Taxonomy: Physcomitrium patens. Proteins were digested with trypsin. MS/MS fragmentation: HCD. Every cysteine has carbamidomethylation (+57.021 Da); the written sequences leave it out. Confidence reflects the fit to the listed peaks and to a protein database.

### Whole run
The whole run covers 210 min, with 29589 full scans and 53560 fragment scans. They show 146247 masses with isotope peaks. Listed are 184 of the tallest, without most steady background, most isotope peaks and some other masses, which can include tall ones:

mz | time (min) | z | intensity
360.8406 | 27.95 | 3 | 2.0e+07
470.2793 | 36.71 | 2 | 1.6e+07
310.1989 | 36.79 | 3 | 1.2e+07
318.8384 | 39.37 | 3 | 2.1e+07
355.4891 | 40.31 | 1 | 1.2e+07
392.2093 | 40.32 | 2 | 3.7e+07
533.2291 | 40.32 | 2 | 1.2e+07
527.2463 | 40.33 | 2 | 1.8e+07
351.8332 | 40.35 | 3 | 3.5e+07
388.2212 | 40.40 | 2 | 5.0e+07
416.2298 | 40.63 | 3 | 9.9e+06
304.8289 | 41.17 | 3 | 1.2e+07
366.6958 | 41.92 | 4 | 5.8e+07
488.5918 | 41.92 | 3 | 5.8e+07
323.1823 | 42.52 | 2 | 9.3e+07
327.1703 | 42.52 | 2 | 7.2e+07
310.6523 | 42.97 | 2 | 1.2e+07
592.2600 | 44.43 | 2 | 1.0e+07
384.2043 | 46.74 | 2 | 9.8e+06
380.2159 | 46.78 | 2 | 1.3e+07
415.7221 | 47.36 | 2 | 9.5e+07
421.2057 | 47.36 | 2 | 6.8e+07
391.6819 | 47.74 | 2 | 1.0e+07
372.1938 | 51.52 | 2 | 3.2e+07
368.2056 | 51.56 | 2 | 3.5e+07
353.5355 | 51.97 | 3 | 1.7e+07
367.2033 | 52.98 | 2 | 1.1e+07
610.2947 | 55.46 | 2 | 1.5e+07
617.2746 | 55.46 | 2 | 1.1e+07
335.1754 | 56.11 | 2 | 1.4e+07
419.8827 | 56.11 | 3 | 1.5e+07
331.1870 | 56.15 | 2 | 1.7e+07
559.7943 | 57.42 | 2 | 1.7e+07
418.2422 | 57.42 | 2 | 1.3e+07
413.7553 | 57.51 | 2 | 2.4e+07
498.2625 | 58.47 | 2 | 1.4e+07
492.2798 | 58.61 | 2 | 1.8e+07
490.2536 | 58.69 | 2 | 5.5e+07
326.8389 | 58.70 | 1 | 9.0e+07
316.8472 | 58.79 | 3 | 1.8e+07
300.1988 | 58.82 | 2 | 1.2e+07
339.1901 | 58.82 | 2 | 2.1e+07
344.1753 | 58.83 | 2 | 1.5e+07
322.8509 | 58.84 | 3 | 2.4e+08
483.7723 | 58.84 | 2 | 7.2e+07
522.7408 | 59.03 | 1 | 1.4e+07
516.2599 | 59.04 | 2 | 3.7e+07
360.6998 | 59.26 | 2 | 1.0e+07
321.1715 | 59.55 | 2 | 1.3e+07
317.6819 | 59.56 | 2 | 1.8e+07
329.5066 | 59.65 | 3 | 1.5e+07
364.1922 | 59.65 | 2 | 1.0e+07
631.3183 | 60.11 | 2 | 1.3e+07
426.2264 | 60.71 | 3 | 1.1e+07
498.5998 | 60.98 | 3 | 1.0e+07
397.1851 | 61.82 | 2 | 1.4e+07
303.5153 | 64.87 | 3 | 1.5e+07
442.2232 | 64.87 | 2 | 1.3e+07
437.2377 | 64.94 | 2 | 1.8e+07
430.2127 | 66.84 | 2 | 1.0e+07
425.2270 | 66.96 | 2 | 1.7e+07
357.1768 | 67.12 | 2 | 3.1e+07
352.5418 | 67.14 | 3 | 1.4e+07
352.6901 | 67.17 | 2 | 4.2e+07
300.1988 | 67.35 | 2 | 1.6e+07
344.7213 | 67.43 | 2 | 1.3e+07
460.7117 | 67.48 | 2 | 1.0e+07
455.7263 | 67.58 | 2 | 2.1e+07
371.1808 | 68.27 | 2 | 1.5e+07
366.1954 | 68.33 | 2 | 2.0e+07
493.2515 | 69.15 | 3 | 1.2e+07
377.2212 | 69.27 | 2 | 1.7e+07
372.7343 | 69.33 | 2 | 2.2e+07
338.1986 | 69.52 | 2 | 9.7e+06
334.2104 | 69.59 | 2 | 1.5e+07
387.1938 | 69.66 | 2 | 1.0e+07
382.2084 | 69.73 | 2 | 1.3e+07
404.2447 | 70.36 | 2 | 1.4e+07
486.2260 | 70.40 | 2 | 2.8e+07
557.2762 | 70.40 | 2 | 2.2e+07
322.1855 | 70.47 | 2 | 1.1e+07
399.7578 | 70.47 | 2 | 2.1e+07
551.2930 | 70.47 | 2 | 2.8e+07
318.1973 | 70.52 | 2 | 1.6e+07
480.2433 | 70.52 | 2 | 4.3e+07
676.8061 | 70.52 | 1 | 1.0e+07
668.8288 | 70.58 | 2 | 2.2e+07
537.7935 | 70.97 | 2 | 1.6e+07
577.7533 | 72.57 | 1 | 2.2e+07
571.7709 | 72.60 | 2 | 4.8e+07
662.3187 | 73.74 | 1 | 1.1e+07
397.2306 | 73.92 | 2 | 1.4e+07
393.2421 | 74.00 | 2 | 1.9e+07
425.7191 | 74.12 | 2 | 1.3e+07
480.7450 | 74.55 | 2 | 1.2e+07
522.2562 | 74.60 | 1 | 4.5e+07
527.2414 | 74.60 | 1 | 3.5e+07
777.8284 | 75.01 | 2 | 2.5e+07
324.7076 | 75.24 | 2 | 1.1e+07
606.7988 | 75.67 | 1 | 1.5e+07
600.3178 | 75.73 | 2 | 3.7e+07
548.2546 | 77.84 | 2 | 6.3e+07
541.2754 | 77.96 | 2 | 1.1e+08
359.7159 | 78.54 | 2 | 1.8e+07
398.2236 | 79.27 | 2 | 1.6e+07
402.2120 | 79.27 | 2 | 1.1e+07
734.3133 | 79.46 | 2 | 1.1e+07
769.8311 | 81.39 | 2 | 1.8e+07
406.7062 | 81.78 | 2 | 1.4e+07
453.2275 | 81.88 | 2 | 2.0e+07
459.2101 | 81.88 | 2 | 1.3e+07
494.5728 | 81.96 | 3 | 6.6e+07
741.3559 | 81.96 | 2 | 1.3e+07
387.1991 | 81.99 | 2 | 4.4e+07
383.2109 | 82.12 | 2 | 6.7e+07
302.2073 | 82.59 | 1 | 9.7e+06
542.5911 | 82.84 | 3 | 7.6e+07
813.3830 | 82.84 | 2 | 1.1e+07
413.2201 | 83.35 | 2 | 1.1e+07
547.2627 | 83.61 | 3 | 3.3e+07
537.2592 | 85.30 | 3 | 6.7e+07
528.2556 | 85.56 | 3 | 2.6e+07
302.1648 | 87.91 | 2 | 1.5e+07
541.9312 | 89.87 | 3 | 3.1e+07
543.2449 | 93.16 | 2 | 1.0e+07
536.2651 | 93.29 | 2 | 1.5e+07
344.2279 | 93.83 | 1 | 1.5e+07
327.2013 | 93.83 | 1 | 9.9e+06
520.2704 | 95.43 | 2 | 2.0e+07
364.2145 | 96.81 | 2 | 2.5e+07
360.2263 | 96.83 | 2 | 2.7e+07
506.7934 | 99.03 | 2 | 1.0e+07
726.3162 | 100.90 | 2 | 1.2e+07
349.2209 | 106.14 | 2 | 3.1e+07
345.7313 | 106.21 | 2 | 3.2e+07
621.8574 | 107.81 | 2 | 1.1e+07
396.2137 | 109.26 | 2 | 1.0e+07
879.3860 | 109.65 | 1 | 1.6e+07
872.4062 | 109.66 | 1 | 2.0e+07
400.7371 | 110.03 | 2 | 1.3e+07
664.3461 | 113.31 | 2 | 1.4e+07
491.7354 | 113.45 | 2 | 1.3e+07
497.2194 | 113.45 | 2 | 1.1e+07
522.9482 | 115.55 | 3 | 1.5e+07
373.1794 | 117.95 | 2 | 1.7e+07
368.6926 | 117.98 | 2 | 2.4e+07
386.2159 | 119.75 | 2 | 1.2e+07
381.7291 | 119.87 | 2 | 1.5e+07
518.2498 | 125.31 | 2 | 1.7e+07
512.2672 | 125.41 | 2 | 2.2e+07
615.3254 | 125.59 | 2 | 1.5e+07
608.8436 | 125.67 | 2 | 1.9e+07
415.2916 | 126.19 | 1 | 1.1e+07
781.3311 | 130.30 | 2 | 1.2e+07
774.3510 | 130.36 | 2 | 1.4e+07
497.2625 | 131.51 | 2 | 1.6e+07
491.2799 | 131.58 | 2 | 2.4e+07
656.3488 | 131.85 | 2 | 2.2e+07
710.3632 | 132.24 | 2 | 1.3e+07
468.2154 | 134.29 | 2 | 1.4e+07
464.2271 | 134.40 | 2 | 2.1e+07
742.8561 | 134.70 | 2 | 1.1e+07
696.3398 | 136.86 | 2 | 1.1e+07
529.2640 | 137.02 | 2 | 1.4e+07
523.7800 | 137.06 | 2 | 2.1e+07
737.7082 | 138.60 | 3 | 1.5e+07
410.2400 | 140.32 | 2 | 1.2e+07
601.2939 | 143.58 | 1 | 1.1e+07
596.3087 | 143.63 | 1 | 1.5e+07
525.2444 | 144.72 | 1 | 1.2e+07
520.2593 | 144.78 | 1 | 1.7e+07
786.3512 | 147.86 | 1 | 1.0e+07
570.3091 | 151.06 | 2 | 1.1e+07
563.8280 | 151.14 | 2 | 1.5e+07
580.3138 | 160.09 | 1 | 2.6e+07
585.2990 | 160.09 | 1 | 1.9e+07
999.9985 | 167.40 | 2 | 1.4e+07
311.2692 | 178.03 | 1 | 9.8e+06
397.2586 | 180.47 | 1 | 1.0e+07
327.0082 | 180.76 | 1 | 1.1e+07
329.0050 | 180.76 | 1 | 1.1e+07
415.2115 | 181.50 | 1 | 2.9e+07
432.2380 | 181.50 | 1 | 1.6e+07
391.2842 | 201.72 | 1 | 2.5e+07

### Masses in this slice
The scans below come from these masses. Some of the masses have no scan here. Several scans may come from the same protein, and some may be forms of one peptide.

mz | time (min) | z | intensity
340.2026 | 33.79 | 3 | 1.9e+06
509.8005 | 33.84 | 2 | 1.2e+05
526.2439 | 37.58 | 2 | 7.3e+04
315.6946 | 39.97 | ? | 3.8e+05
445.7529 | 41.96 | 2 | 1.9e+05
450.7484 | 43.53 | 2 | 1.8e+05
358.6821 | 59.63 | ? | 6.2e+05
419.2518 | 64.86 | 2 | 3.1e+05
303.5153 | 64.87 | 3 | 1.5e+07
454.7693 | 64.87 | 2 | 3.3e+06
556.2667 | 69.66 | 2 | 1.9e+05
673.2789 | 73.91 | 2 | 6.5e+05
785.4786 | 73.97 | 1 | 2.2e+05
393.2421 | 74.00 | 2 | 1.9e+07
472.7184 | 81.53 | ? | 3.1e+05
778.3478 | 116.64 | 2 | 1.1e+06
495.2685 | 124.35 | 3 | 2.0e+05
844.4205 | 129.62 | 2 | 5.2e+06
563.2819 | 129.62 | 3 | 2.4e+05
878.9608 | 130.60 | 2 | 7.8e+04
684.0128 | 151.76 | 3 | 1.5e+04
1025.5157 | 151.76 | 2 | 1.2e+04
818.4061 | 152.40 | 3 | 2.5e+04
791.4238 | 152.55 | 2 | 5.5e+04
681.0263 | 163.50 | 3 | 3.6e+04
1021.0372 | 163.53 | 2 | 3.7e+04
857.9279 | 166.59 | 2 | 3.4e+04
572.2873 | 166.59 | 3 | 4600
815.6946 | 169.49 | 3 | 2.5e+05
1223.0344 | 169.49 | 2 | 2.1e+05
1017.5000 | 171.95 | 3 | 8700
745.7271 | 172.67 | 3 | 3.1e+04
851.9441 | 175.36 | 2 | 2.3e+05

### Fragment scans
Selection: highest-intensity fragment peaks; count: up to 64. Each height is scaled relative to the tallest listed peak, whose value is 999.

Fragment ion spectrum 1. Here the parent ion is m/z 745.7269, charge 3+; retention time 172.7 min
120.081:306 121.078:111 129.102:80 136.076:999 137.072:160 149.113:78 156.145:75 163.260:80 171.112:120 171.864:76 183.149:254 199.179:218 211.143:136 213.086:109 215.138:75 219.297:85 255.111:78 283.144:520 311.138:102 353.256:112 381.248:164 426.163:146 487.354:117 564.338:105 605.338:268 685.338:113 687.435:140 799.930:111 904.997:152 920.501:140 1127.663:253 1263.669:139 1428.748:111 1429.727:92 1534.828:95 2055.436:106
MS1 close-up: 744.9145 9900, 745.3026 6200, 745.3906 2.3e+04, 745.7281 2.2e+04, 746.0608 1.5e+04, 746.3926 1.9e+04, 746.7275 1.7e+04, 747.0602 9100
Assignment: YFDPLGLADDPETLAELKVK picked at isotope +1
Estimated probability: 90%
Runners-up: -
Protein: Chlorophyll a-b binding protein, chloroplastic (LOC112296073, A0A2K1IZ77)
Assigned peaks:
| m/z | ion |
|---|---|
| 120.08 | F immonium |
| 129.10 | y1-H2O |
| 136.08 | Y immonium |
| 171.11 | int. LG |
| 183.15 | int. PL-CO |
| 211.14 | int. PL |
| 213.09 | int. DP |
| 215.14 | int. TL |
| 283.14 | a2 |
| 311.14 | b2 |
| 381.25 | int. PLGL |
| 426.16 | b3 |
| 487.35 | y4 |
| 564.34 | y10^2 |
| 687.44 | y6 |
| 799.93 | y15^2 |
| 905.00 | y17^2 |
| 1127.66 | y10 |
| 1428.75 | y13 |

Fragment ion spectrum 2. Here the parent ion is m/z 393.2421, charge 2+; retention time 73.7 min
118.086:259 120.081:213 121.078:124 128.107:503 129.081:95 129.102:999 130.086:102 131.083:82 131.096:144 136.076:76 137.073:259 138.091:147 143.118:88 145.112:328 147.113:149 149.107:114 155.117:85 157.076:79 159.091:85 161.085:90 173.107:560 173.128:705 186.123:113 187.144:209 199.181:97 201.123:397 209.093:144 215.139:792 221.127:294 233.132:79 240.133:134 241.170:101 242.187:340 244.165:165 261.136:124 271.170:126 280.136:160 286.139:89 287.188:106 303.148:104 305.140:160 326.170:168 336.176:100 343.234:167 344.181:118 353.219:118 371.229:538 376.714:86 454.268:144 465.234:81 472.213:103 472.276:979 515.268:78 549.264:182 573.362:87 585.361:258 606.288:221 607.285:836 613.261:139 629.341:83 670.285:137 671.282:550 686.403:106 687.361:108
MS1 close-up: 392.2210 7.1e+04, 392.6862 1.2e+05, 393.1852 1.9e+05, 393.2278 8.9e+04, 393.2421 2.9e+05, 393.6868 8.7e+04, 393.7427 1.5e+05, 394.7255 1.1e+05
Assignment: VTLKEPV
Estimated probability: 99%
Runners-up: -
Protein: Chlorophyll a-b binding protein, chloroplastic (LOC112296073, A0A2K1IZ77)
Assigned peaks:
| m/z | ion |
|---|---|
| 118.09 | y1 |
| 173.13 | a2 |
| 201.12 | b2 |
| 215.14 | y2 |
| 326.17 | y3-H2O |
| 343.23 | int. TLK |
| 344.18 | y3 |
| 353.22 | int. LKE-H2O |
| 371.23 | int. LKE |
| 454.27 | y4-H2O |
| 472.28 | y4 |
| 585.36 | y5 |
| 686.40 | y6 |

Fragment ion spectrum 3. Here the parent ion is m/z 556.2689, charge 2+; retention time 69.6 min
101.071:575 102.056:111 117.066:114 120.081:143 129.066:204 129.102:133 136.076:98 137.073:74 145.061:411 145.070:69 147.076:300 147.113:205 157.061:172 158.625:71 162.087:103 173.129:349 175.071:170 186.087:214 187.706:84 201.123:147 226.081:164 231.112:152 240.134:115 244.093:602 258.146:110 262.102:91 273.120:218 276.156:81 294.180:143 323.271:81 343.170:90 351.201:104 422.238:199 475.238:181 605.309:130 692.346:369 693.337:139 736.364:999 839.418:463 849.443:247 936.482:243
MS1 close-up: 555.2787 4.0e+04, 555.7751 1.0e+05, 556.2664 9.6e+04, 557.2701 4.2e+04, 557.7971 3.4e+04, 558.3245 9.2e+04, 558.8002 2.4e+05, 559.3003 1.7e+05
Assignment: SGQFSDTLEK
Estimated probability: 99%
Runners-up: -
Protein: phosphoglycerate mutase (2,3-diphosphoglycerate-independent) (LOC112287967, A9T0F6)
Assigned peaks:
| m/z | ion |
|---|---|
| 101.07 | Q immonium |
| 102.06 | E immonium |
| 117.07 | a2 |
| 120.08 | F immonium |
| 129.10 | y1-H2O |
| 145.06 | b2 |
| 147.11 | y1 |
| 258.15 | y2-H2O |
| 273.12 | b3 |
| 276.16 | y2 |
| 475.24 | y8-H2O^2 |
| 605.31 | y5 |
| 692.35 | y6 |
| 839.42 | y7 |
Likely also present: SSSLGQEAGFK (2+, m/z 555.78): b2 175.07, b3 262.10, y2 294.18, y3 351.20, y4 422.24, y7 736.36, y8 849.44, y9 936.48

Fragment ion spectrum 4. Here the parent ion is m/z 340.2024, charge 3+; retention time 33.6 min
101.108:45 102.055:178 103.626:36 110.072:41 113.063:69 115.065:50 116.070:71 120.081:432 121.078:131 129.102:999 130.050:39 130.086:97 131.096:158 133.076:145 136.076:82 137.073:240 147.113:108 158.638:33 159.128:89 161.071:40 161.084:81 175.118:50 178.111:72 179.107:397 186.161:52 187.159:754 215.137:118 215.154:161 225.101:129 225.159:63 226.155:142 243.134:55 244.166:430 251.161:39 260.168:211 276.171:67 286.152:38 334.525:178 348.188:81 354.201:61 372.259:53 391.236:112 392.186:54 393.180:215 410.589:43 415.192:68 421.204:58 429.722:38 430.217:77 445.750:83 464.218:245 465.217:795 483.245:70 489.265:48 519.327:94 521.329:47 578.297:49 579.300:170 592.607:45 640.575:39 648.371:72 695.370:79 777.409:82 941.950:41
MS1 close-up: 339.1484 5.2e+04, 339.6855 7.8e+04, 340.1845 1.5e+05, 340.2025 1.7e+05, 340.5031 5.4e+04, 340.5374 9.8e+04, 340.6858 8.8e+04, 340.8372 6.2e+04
Assignment: KLEEFKPK
Estimated probability: 99%
Runners-up: -
Protein: Cysteine proteinase inhibitor (LOC112286861, A9TIJ2)
Assigned peaks:
| m/z | ion |
|---|---|
| 101.11 | a1 |
| 102.06 | E immonium |
| 120.08 | F immonium |
| 129.10 | y1-H2O |
| 130.09 | y1-NH3 |
| 147.11 | y1 |
| 225.16 | b2-NH3 |
| 226.16 | y2-H2O |
| 244.17 | y2 |
| 260.17 | y4^2 |
| 334.53 | prec-NH3^3 |
| 354.20 | b3-NH3 |
| 372.26 | y3 |
| 445.75 | y7^2 |
| 483.25 | b4-NH3 |
| 519.33 | y4 |
| 648.37 | y5 |
| 777.41 | y6 |

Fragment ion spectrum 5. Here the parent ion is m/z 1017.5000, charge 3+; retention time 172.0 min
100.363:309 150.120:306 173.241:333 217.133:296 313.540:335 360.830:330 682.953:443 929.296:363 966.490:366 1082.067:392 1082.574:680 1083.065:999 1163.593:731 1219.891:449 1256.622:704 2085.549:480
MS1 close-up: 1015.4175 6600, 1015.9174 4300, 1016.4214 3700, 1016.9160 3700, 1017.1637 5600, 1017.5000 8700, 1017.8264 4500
Assignment: SSSGSMWYGPDRPLFLGPFSGNTPSYLK picked at isotope +2
Estimated probability: 60%
Runners-up: none of these 40%
Protein: Chlorophyll a-b binding protein, chloroplastic (LOC112296073, A0A2K1IZ77), if the peptide is right
Assigned peaks:
| m/z | ion |
|---|---|
| 966.49 | y9 |
| 1082.07 | y20^2 |
| 1082.57 | y20^2 13C |
| 1163.59 | y21^2 |
| 1256.62 | y22^2 |

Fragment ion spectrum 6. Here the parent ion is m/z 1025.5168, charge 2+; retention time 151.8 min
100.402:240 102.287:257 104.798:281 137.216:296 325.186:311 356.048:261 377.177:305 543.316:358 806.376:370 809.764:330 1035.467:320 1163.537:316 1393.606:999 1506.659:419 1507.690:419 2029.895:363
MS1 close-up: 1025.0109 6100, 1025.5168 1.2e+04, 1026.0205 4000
Assignment: IGATSIITEEEVESTWQR picked at isotope +1
Estimated probability: 60%
Runners-up: none of these 40%
Protein: Photolyase/cryptochrome alpha/beta domain-containing protein (LOC112280026, A0A2K1KTM8), if the peptide is right
Assigned peaks:
| m/z | ion |
|---|---|
| 325.19 | b4-H2O |
| 543.32 | b6 |
| 806.38 | y6 |
| 1163.54 | y9 |
| 1393.61 | y11 |

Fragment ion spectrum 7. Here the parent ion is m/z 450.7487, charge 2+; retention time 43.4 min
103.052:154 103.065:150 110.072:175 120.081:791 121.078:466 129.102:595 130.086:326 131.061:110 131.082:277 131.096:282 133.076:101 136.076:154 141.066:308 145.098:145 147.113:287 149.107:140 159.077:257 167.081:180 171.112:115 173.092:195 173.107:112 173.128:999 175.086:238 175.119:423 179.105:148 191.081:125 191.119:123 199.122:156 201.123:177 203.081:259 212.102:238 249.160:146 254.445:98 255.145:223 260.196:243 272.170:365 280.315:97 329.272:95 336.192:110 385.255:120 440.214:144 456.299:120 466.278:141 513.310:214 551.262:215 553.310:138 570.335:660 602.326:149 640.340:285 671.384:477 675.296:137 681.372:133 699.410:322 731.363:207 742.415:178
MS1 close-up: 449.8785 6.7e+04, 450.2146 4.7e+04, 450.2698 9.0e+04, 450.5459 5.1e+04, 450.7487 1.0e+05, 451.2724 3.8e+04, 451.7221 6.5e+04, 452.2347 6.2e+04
Assignment: GTATGGALPR
Estimated probability: 99%
Runners-up: -
Protein: a variant or close relative of Protein transport protein Sec61 subunit beta (LOC112296050, A0A2K1IXG3)
Assigned peaks:
| m/z | ion |
|---|---|
| 131.08 | a2 |
| 141.07 | b2-H2O |
| 159.08 | b2 |
| 175.12 | y1 |
| 212.10 | b3-H2O |
| 255.15 | y2-NH3 |
| 272.17 | y2 |
| 336.19 | y7^2 |
| 385.26 | y3 |
| 456.30 | y4 |
| 513.31 | y5 |
| 553.31 | y6-NH3 |
| 570.34 | y6 |
| 671.38 | y7 |
| 742.42 | y8 |

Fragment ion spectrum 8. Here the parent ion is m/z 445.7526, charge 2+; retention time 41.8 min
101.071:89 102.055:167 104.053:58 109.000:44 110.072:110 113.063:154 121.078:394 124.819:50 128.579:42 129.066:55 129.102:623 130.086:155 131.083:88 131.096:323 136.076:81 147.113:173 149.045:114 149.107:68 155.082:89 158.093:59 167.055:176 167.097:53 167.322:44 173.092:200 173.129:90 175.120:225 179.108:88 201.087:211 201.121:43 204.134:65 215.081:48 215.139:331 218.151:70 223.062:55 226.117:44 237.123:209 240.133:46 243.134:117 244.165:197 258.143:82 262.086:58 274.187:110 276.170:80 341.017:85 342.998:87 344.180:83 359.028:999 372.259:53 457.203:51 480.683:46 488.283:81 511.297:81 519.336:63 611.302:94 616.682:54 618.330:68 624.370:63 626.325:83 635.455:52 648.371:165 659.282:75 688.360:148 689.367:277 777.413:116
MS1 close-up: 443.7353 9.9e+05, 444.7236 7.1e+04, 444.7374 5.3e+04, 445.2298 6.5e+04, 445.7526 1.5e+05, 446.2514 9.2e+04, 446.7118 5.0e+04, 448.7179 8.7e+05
Against scan 4, the neutral mass is about 128.09 Da lighter. The peaks in common include that scan's y1, y2, y3, y5 and y6.
Assignment: LEEFKPK
Estimated probability: 99%
Runners-up: -
Protein: Cysteine proteinase inhibitor (LOC112286861, A9TIJ2)
Assigned peaks:
| m/z | ion |
|---|---|
| 102.06 | E immonium |
| 129.10 | y1-H2O |
| 130.09 | y1-NH3 |
| 147.11 | y1 |
| 215.14 | a2 |
| 243.13 | b2 |
| 244.17 | y2 |
| 344.18 | a3 |
| 372.26 | y3 |
| 648.37 | y5 |
| 777.41 | y6 |

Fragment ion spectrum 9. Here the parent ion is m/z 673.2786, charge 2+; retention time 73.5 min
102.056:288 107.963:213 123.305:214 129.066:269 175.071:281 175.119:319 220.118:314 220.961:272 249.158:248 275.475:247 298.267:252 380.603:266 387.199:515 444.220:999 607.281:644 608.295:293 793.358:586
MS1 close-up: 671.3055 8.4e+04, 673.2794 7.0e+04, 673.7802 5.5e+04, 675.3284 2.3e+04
Assignment: SSSGSM[+15.9949]WYGPDR
Estimated probability: 99%
Runners-up: -
Protein: Chlorophyll a-b binding protein, chloroplastic (LOC112296073, A0A2K1IZ77)
Assigned peaks:
| m/z | ion |
|---|---|
| 175.07 | b2 |
| 175.12 | y1 |
| 387.20 | y3 |
| 444.22 | y4 |
| 607.28 | y5 |
| 793.36 | y6 |

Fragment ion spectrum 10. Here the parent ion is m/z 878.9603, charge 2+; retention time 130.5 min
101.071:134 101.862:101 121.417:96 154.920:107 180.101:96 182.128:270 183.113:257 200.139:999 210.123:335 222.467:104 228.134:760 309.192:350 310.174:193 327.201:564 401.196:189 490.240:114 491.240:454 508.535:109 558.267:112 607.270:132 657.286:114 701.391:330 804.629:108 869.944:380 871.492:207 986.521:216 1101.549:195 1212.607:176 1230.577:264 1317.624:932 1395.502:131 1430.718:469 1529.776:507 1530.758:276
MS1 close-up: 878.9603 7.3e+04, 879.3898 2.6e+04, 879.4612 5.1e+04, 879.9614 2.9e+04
Assignment: QVVISEDDGIRPGTSLA
Estimated probability: 99%
Runners-up: -
Protein: acetyl-CoA C-acyltransferase (LOC112287303, A9SD50)
Assigned peaks:
| m/z | ion |
|---|---|
| 101.07 | a1 |
| 200.14 | a2 |
| 210.12 | b2-H2O |
| 228.13 | b2 |
| 309.19 | b3-H2O |
| 310.17 | b3-NH3 |
| 327.20 | b3 |
| 701.39 | y7 |
| 869.94 | prec-H2O^2 |
| 871.49 | y9 |
| 986.52 | y10 |
| 1101.55 | y11 |
| 1212.61 | b11 |
| 1317.62 | y13 |
| 1430.72 | y14 |
| 1529.78 | y15 |

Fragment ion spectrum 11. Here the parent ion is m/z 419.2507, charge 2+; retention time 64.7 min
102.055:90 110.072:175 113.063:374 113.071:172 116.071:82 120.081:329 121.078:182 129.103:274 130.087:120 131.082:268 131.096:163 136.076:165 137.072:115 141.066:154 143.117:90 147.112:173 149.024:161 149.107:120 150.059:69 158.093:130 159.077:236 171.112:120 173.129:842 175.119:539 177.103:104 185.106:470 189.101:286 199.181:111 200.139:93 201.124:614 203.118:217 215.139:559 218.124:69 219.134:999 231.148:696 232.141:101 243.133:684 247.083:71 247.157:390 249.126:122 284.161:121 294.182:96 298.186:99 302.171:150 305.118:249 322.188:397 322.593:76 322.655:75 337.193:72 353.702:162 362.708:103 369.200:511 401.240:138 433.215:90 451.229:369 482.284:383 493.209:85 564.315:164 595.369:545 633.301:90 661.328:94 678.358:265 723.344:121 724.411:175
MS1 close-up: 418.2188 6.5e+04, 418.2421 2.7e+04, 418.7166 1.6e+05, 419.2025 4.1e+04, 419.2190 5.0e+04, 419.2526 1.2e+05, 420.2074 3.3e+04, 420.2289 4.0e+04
Assignment: LELIHGR
Estimated probability: 99%
Runners-up: -
Protein: Chlorophyll a-b binding protein, chloroplastic (LOC112296073, A0A2K1IZ77)
Assigned peaks:
| m/z | ion |
|---|---|
| 102.06 | E immonium |
| 110.07 | H immonium |
| 158.09 | y1-NH3 |
| 175.12 | y1 |
| 215.14 | a2 |
| 232.14 | y2 |
| 243.13 | b2 |
| 298.19 | y5^2 |
| 353.70 | y6-H2O^2 |
| 362.71 | y6^2 |
| 369.20 | y3 |
| 482.28 | y4 |
| 595.37 | y5 |
| 724.41 | y6 |

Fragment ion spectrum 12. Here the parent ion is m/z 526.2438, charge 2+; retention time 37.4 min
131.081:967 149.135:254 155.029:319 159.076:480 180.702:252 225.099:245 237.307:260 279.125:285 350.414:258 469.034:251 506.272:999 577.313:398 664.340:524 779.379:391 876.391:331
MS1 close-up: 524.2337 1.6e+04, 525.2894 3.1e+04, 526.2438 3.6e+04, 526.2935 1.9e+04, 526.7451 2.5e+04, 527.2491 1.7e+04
Assignment: SANDSAPYAR
Estimated probability: 99%
Runners-up: -
Protein: acetyl-CoA C-acyltransferase (LOC112287303, A9SD50)
Assigned peaks:
| m/z | ion |
|---|---|
| 131.08 | a2 |
| 159.08 | b2 |
| 506.27 | y4 |
| 577.31 | y5 |
| 664.34 | y6 |
| 779.38 | y7 |
| 876.39 | y8-NH3 |

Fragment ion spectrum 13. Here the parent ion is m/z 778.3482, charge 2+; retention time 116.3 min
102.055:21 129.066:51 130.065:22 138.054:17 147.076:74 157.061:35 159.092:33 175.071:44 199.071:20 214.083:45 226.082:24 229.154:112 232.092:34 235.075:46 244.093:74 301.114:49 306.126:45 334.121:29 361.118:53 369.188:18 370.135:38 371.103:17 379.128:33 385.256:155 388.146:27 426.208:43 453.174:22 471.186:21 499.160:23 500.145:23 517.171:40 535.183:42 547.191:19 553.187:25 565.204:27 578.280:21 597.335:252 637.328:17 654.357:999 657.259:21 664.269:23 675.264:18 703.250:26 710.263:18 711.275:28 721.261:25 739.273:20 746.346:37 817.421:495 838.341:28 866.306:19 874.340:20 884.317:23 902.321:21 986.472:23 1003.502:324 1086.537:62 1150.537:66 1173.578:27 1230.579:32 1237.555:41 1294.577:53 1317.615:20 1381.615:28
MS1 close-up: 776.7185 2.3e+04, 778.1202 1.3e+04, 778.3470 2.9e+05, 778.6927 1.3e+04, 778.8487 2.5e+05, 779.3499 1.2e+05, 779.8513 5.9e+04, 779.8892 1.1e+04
Relative to scan 9, the neutral mass is about 210.14 Da heavier. The peaks in common include that scan's b2. Moved by the same mass: that scan's y1 to 385.26 (y3 here), y3 to 597.34 (y5 here), y4 to 654.36 (y6 here), y5 to 817.42 (y7 here), y6 to 1003.50 (y8 here).
Assignment: SSSGSM[+15.9949]WYGPDRPL
Estimated probability: 99%
Runners-up: -
Protein: Chlorophyll a-b binding protein, chloroplastic (LOC112296073, A0A2K1IZ77)
Assigned peaks:
| m/z | ion |
|---|---|
| 147.08 | a2 |
| 157.06 | b2-H2O |
| 159.09 | W immonium |
| 175.07 | b2 |
| 214.08 | int. SSG-H2O |
| 229.15 | y2 |
| 232.09 | int. SSG |
| 235.08 | int. SM[+15.9949] |
| 244.09 | b3-H2O |
| 301.11 | b4-H2O |
| 306.13 | int. M[+15.9949]W-CO |
| 334.12 | int. M[+15.9949]W |
| 369.19 | int. PDR |
| 379.13 | int. SGSM[+15.9949] |
| 385.26 | y3 |
| 388.15 | b5-H2O |
| 426.21 | int. GPDR |
| 535.18 | b6-H2O |
| 553.19 | b6 |
| 597.34 | y5 |
| 637.33 | y6-NH3 |
| 654.36 | y6 |
| 664.27 | b12^2 |
| 711.28 | a7 |
| 721.26 | b7-H2O |
| 739.27 | b7 |
| 746.35 | prec-CH4SO^2 |
| 817.42 | y7 |
| 838.34 | b8-CH4SO |
| 874.34 | a8 |
| 884.32 | b8-H2O |
| 902.32 | b8 |
| 986.47 | y8-NH3 |
| 1003.50 | y8 |
| 1086.54 | y9-CH4SO |
| 1150.54 | y9 |
| 1237.56 | y10 |
| 1294.58 | y11 |
| 1317.62 | y12-CH4SO |
| 1381.62 | y12 |

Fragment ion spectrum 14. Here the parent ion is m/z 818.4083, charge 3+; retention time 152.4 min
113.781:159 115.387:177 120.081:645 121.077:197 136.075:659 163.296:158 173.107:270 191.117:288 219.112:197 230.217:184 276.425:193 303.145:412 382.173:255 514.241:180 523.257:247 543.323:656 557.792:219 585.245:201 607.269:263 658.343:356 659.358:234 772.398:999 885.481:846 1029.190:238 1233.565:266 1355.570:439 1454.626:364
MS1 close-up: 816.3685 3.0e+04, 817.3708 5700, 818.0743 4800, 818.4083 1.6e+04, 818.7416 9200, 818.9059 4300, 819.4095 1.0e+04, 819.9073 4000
Assignment: AFYAFEHM[+15.9949]EVGGVILNDSPALR picked at isotope +1
Estimated probability: 90%
Runners-up: -
Protein: NADP-dependent glyceraldehyde-3-phosphate dehydrogenase (LOC112284313, A9SS48)
Assigned peaks:
| m/z | ion |
|---|---|
| 120.08 | F immonium |
| 136.08 | Y immonium |
| 191.12 | a2 |
| 219.11 | b2 |
| 382.17 | b3 |
| 543.32 | y5 |
| 658.34 | y6 |
| 772.40 | y7 |
| 885.48 | y8 |
| 1355.57 | b12 |
| 1454.63 | b13 |

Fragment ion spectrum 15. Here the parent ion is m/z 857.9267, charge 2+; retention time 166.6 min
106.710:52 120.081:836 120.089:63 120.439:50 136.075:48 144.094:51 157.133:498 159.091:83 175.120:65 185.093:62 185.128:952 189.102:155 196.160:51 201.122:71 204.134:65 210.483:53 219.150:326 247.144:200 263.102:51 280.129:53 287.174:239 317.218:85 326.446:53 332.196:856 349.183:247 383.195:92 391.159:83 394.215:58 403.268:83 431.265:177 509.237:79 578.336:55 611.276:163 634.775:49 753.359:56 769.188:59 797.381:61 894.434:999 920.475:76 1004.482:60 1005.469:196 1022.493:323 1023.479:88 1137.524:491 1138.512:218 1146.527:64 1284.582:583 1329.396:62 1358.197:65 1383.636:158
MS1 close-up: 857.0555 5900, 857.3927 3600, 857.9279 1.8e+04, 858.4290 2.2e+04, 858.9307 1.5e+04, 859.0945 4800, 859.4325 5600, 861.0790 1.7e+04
Assignment: AIFVFDQPSVFDSSR
Estimated probability: 99%
Runners-up: -
Protein: Photosystem II reaction center Psb28 protein (PHYPA_009971, A0A2K1KAI0)
Assigned peaks:
| m/z | ion |
|---|---|
| 120.08 | F immonium |
| 157.13 | a2 |
| 175.12 | y1 |
| 185.09 | int. PS |
| 185.13 | b2 |
| 219.15 | int. FV-CO |
| 247.14 | int. FV |
| 263.10 | int. FD |
| 332.20 | b3 |
| 349.18 | y3 |
| 391.16 | int. FDQ |
| 394.22 | int. FVF |
| 403.27 | a4 |
| 431.27 | b4 |
| 509.24 | int. FVFD |
| 578.34 | b5 |
| 611.28 | y5 |
| 797.38 | y7 |
| 894.43 | y8 |
| 1004.48 | y9-H2O |
| 1005.47 | y9-NH3 |
| 1022.49 | y9 |
| 1137.52 | y10 |
| 1284.58 | y11 |
| 1383.64 | y12 |

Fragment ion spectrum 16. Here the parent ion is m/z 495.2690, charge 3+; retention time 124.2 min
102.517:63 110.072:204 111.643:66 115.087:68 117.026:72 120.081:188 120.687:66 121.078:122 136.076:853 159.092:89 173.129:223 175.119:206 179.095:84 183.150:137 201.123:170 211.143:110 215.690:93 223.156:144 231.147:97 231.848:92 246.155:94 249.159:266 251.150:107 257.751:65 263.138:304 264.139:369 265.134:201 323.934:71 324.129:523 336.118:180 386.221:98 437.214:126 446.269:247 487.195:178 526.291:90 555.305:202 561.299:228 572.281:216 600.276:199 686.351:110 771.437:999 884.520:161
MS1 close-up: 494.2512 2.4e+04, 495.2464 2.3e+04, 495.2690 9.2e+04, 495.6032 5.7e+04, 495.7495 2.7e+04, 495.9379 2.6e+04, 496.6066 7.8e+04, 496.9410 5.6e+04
Assignment: IYGEHIPLDISAR
Estimated probability: 99%
Runners-up: -
Protein: NADP-dependent glyceraldehyde-3-phosphate dehydrogenase (LOC112284313, A9SS48)
Assigned peaks:
| m/z | ion |
|---|---|
| 110.07 | H immonium |
| 136.08 | Y immonium |
| 173.13 | int. IS-CO |
| 175.12 | y1 |
| 183.15 | int. IP-CO |
| 201.12 | int. IS |
| 211.14 | int. IP |
| 223.16 | int. HI-CO |
| 246.16 | y2 |
| 249.16 | a2 |
| 251.15 | int. HI |
| 324.13 | int. GEH |
| 386.22 | y7^2 |
| 437.21 | int. GEHI |
| 446.27 | y4 |
| 487.20 | int. YGEH |
| 561.30 | y5 |
| 572.28 | a5 |
| 600.28 | b5 |
| 771.44 | y7 |
| 884.52 | y8 |

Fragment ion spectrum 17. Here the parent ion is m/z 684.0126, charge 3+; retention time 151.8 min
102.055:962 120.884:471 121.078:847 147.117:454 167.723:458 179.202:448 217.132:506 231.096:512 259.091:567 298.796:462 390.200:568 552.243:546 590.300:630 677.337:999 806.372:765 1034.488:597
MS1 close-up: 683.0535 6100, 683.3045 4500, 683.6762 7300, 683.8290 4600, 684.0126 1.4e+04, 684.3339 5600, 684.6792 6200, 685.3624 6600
Assignment: IGATSIITEEEVESTWQR picked at isotope +1
Estimated probability: 60%
Runners-up: none of these 40%
Protein: Photolyase/cryptochrome alpha/beta domain-containing protein (LOC112280026, A0A2K1KTM8), if the peptide is right
Assigned peaks:
| m/z | ion |
|---|---|
| 102.06 | E immonium |
| 590.30 | y4 |
| 677.34 | y5 |
| 806.37 | y6 |
| 1034.49 | y8 |

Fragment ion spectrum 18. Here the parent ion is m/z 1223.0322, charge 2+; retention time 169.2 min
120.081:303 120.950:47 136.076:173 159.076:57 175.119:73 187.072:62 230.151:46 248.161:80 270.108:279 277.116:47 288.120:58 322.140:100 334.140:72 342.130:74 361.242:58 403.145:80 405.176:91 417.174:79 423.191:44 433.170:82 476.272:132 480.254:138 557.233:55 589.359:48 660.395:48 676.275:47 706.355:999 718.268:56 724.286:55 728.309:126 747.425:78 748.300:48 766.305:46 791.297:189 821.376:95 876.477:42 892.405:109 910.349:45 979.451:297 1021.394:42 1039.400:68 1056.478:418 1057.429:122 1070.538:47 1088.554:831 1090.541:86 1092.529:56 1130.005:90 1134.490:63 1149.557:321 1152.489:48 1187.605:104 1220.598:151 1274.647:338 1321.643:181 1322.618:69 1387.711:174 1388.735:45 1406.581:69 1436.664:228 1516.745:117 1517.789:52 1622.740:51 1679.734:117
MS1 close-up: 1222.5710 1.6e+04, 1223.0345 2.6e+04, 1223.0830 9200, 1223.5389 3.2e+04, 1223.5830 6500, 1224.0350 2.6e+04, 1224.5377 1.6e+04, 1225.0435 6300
Assignment: GEFPGDYGWDTAGLSADPESFAR
Estimated probability: 99%
Runners-up: -
Protein: Chlorophyll a-b binding protein, chloroplastic (LOC112296073, A0A2K1IZ77)
Assigned peaks:
| m/z | ion |
|---|---|
| 120.08 | F immonium |
| 136.08 | Y immonium |
| 159.08 | a2 |
| 175.12 | y1 |
| 187.07 | b2 |
| 270.11 | int. PGD |
| 277.12 | int. EF |
| 288.12 | int. DTA |
| 334.14 | b3 |
| 342.13 | int. DPE |
| 417.17 | int. FPGD |
| 433.17 | int. PGDY |
| 480.25 | y4 |
| 676.28 | int. PGDYGW |
| 706.36 | y6 |
| 748.30 | b7-H2O |
| 766.31 | b7 |
| 821.38 | y7 |
| 892.41 | y8 |
| 979.45 | y9 |
| 1056.48 | y20^2 |
| 1092.53 | y10 |
| 1130.01 | y21^2 |
| 1149.56 | y11 |
| 1220.60 | y12 |
| 1321.64 | y13 |
| 1436.66 | y14 |
| 1622.74 | y15 |
Likely also present: TGYTGEDGFEISVPDESALDLTK (2+, m/z 1222.58): y2 248.16, b3 322.14, y3 361.24, b4 423.19, y4 476.27, y5 589.36, y6 660.40, y7 747.43, y10 1088.55, y12 1274.65

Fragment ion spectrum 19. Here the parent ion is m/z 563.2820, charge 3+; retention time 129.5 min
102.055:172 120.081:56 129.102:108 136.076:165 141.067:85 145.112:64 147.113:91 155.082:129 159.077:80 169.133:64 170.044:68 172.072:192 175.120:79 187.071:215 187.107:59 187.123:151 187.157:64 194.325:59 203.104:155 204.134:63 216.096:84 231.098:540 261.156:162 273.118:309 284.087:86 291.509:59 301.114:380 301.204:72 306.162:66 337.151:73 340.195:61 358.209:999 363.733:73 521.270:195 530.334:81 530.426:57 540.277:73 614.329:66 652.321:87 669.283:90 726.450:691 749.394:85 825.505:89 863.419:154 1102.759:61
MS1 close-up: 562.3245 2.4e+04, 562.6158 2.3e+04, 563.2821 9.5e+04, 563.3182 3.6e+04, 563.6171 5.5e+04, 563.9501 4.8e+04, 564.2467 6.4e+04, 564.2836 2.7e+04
Assignment: TNGLPGVGEGGDLYPGGK
Estimated probability: 99%
Runners-up: -
Protein: Chlorophyll a-b binding protein, chloroplastic (LOC112296073, A0A2K1IZ77)
Assigned peaks:
| m/z | ion |
|---|---|
| 102.06 | E immonium |
| 129.10 | y1-H2O |
| 136.08 | Y immonium |
| 147.11 | y1 |
| 187.11 | y2-NH3 |
| 204.13 | y2 |
| 216.10 | b2 |
| 261.16 | y3 |
| 273.12 | b3 |
| 301.11 | int. GEGG |
| 340.20 | y4-H2O |
| 358.21 | y4 |
| 521.27 | y5 |
| 540.28 | b6 |
| 749.39 | y7 |
| 863.42 | y9 |

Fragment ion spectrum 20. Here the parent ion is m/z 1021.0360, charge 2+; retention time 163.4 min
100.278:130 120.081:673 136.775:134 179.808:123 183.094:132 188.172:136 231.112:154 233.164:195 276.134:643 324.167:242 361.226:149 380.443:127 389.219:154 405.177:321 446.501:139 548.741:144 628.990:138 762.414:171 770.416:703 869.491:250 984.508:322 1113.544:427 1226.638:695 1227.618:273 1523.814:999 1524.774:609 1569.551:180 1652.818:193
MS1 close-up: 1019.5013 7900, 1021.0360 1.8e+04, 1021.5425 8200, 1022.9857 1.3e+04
Assignment: GAFIEPTVIEDVPIEANAR
Estimated probability: 90%
Runners-up: -
Protein: NADP-dependent glyceraldehyde-3-phosphate dehydrogenase (LOC112284313, A9SS48)
Assigned peaks:
| m/z | ion |
|---|---|
| 120.08 | F immonium |
| 276.13 | b3 |
| 361.23 | a4 |
| 389.22 | b4 |
| 762.41 | y14^2 |
| 770.42 | y7 |
| 869.49 | y8 |
| 984.51 | y9 |
| 1113.54 | y10 |
| 1226.64 | y11 |
| 1523.81 | y14 |
| 1652.82 | y15 |

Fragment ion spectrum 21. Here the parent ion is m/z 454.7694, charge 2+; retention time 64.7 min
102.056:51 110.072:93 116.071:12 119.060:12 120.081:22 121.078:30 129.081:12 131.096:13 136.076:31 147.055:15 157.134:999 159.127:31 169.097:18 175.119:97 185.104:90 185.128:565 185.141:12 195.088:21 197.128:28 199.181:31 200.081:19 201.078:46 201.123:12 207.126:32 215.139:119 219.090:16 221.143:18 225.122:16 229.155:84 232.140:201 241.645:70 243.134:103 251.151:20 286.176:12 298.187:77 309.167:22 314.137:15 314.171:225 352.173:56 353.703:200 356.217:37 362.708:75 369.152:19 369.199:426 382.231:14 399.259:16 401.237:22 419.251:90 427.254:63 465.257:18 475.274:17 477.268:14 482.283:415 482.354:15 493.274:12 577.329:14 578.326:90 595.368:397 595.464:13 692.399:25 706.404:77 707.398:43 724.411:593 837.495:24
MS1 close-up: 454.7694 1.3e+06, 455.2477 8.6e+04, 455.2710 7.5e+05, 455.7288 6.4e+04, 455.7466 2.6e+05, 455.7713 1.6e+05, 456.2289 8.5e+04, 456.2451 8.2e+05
Against scan 11, this peptide measures about 71.04 Da heavier. The two peak together, so the shorter may have broken off the longer in the ion source. Recurring here: that scan's y1, y2, y3, y4, y5, y5^2, y6 and y6^2. Shifted by that mass: that scan's b2 to 314.17 (b3 here).
Assignment: ALELIHGR
Estimated probability: 99%
Runners-up: -
Protein: Chlorophyll a-b binding protein, chloroplastic (LOC112296073, A0A2K1IZ77)
Assigned peaks:
| m/z | ion |
|---|---|
| 102.06 | E immonium |
| 110.07 | H immonium |
| 157.13 | a2 |
| 175.12 | y1 |
| 185.13 | b2 |
| 195.09 | int. HG |
| 215.14 | int. LE-CO |
| 225.12 | int. LE-H2O |
| 232.14 | y2 |
| 241.65 | y4^2 |
| 243.13 | int. LE |
| 251.15 | int. IH |
| 286.18 | a3 |
| 298.19 | y5^2 |
| 314.17 | b3 |
| 352.17 | y3-NH3 |
| 353.70 | y6-H2O^2 |
| 356.22 | int. LEL |
| 362.71 | y6^2 |
| 369.20 | y3 |
| 399.26 | a4 |
| 419.25 | y7^2 |
| 427.25 | b4 |
| 465.26 | y4-NH3 |
| 482.28 | y4 |
| 493.27 | int. ELIH |
| 595.37 | y5 |
| 706.40 | y6-H2O |
| 724.41 | y6 |
| 837.50 | y7 |

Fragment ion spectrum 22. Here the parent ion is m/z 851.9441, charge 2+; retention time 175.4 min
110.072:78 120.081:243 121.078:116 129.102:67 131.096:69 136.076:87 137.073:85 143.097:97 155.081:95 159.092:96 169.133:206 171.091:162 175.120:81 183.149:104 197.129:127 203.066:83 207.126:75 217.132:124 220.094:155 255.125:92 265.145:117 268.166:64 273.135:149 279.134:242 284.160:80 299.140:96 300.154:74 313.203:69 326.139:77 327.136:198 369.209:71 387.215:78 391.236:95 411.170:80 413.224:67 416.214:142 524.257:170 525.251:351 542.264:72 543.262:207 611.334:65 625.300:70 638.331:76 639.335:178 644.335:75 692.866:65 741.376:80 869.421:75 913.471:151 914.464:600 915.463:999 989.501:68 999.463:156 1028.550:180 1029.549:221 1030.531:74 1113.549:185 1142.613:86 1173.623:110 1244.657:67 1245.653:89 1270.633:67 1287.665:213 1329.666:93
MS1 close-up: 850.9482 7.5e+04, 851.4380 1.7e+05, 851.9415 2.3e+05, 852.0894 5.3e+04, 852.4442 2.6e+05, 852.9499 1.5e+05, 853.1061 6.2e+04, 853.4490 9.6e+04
Assignment: GPLENLLDHLANPVSN
Estimated probability: 85%
Runners-up: none of these 15%
Protein: Chlorophyll a-b binding protein, chloroplastic (LOC112296073, A0A2K1IZ77)
Assigned peaks:
| m/z | ion |
|---|---|
| 110.07 | H immonium |
| 137.07 | b2-H2O |
| 155.08 | b2 |
| 203.07 | y2-NH3 |
| 220.09 | y2 |
| 268.17 | b3 |
| 416.21 | y4 |
| 644.34 | b12^2 |
| 692.87 | b13^2 |
| 989.50 | b9 |
| 1173.62 | b11 |
| 1270.63 | b12-NH3 |
| 1287.67 | b12 |

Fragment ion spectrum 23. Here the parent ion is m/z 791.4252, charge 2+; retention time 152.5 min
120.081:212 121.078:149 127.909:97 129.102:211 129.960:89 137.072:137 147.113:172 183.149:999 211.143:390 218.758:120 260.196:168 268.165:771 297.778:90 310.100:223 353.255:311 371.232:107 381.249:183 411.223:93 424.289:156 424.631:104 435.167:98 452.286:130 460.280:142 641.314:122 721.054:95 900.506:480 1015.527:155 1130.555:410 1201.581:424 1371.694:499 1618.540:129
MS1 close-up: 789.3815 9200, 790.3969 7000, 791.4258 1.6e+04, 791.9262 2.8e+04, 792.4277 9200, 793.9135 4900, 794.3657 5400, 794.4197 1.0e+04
Assignment: PLGLADDPETLAELK
Estimated probability: 99%
Runners-up: -
Protein: Chlorophyll a-b binding protein, chloroplastic (LOC112296073, A0A2K1IZ77)
Assigned peaks:
| m/z | ion |
|---|---|
| 129.10 | y1-H2O |
| 147.11 | y1 |
| 183.15 | a2 |
| 211.14 | b2 |
| 260.20 | y2 |
| 268.17 | b3 |
| 353.26 | a4 |
| 371.23 | y3-H2O |
| 381.25 | b4 |
| 424.29 | a5 |
| 452.29 | b5 |
| 460.28 | y4 |
| 641.31 | int. PETLAE |
| 900.51 | y8 |
| 1015.53 | y9 |
| 1130.56 | y10 |
| 1201.58 | y11 |
| 1371.69 | y13 |

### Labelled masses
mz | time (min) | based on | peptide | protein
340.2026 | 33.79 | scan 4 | KLEEFKPK | Cysteine proteinase inhibitor (A9TIJ2)
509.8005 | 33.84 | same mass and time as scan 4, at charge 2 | KLEEFKPK | Cysteine proteinase inhibitor (A9TIJ2)
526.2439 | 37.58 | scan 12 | SANDSAPYAR | acetyl-CoA C-acyltransferase (A9SD50)
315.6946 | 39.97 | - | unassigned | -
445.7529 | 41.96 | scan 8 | LEEFKPK | Cysteine proteinase inhibitor (A9TIJ2)
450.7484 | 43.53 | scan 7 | GTATGGALPR | a variant or close relative of Protein transport protein Sec61 subunit beta (A0A2K1IXG3)
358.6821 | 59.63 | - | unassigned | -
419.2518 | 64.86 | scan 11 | LELIHGR | Chlorophyll a-b binding protein, chloroplastic (A0A2K1IZ77)
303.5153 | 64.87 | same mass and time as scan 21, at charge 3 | ALELIHGR | Chlorophyll a-b binding protein, chloroplastic (A0A2K1IZ77)
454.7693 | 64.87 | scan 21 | ALELIHGR | Chlorophyll a-b binding protein, chloroplastic (A0A2K1IZ77)
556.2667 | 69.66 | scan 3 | SGQFSDTLEK | phosphoglycerate mutase (2,3-diphosphoglycerate-independent) (A9T0F6)
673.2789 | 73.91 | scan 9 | SSSGSM[+15.9949]WYGPDR | Chlorophyll a-b binding protein, chloroplastic (A0A2K1IZ77)
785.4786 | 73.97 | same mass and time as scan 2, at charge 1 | VTLKEPV | Chlorophyll a-b binding protein, chloroplastic (A0A2K1IZ77)
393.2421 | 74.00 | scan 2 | VTLKEPV | Chlorophyll a-b binding protein, chloroplastic (A0A2K1IZ77)
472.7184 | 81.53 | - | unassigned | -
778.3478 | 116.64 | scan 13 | SSSGSM[+15.9949]WYGPDRPL | Chlorophyll a-b binding protein, chloroplastic (A0A2K1IZ77)
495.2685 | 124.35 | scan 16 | IYGEHIPLDISAR | NADP-dependent glyceraldehyde-3-phosphate dehydrogenase (A9SS48)
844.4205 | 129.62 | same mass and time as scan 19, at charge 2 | TNGLPGVGEGGDLYPGGK | Chlorophyll a-b binding protein, chloroplastic (A0A2K1IZ77)
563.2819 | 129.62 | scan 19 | TNGLPGVGEGGDLYPGGK | Chlorophyll a-b binding protein, chloroplastic (A0A2K1IZ77)
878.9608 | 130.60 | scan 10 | QVVISEDDGIRPGTSLA | acetyl-CoA C-acyltransferase (A9SD50)
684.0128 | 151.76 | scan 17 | IGATSIITEEEVESTWQR picked at isotope +1 (uncertain) | Photolyase/cryptochrome alpha/beta domain-containing protein (A0A2K1KTM8), if the peptide is right
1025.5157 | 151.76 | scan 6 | IGATSIITEEEVESTWQR picked at isotope +1 (uncertain) | Photolyase/cryptochrome alpha/beta domain-containing protein (A0A2K1KTM8), if the peptide is right
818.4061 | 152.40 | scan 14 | AFYAFEHM[+15.9949]EVGGVILNDSPALR picked at isotope +1 | NADP-dependent glyceraldehyde-3-phosphate dehydrogenase (A9SS48)
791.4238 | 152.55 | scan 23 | PLGLADDPETLAELK | Chlorophyll a-b binding protein, chloroplastic (A0A2K1IZ77)
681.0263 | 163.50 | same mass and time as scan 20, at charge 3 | GAFIEPTVIEDVPIEANAR | NADP-dependent glyceraldehyde-3-phosphate dehydrogenase (A9SS48)
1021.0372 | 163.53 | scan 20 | GAFIEPTVIEDVPIEANAR | NADP-dependent glyceraldehyde-3-phosphate dehydrogenase (A9SS48)
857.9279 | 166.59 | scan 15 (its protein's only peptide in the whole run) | AIFVFDQPSVFDSSR | Photosystem II reaction center Psb28 protein (A0A2K1KAI0) (rests on one peptide)
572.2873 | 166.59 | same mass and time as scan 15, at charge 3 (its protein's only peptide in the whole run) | AIFVFDQPSVFDSSR | Photosystem II reaction center Psb28 protein (A0A2K1KAI0) (rests on one peptide)
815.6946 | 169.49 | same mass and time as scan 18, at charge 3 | GEFPGDYGWDTAGLSADPESFAR | Chlorophyll a-b binding protein, chloroplastic (A0A2K1IZ77)
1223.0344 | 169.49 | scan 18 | GEFPGDYGWDTAGLSADPESFAR | Chlorophyll a-b binding protein, chloroplastic (A0A2K1IZ77)
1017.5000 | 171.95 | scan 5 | SSSGSMWYGPDRPLFLGPFSGNTPSYLK picked at isotope +2 (uncertain) | Chlorophyll a-b binding protein, chloroplastic (A0A2K1IZ77), if the peptide is right
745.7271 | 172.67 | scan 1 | YFDPLGLADDPETLAELKVK picked at isotope +1 | Chlorophyll a-b binding protein, chloroplastic (A0A2K1IZ77)
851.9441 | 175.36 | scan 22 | GPLENLLDHLANPVSN | Chlorophyll a-b binding protein, chloroplastic (A0A2K1IZ77)

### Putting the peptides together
- Scans 1, 2, 9, 11, 13, 18, 19, 21, 22 and 23: 10 peptides of Chlorophyll a-b binding protein, chloroplastic (LOC112296073, A0A2K1IZ77). These scans cover residues 84-97, 112-134, 137-144, 165-171, 218-255 and 280-295 of its 308 residues. Scan 5 may belong here too.
- Scans 4 and 8: 2 peptides of Cysteine proteinase inhibitor (LOC112286861, A9TIJ2). These scans cover residues 86-93 of its 95 residues.
- Scans 10 and 12: 2 peptides of acetyl-CoA C-acyltransferase (LOC112287303, A9SD50). These scans cover residues 33-42 and 253-269 of its 460 residues.
- Scans 14, 16 and 20: 3 peptides of NADP-dependent glyceraldehyde-3-phosphate dehydrogenase (LOC112284313, A9SS48). These scans cover residues 136-148, 375-393 and 436-457 of its 497 residues.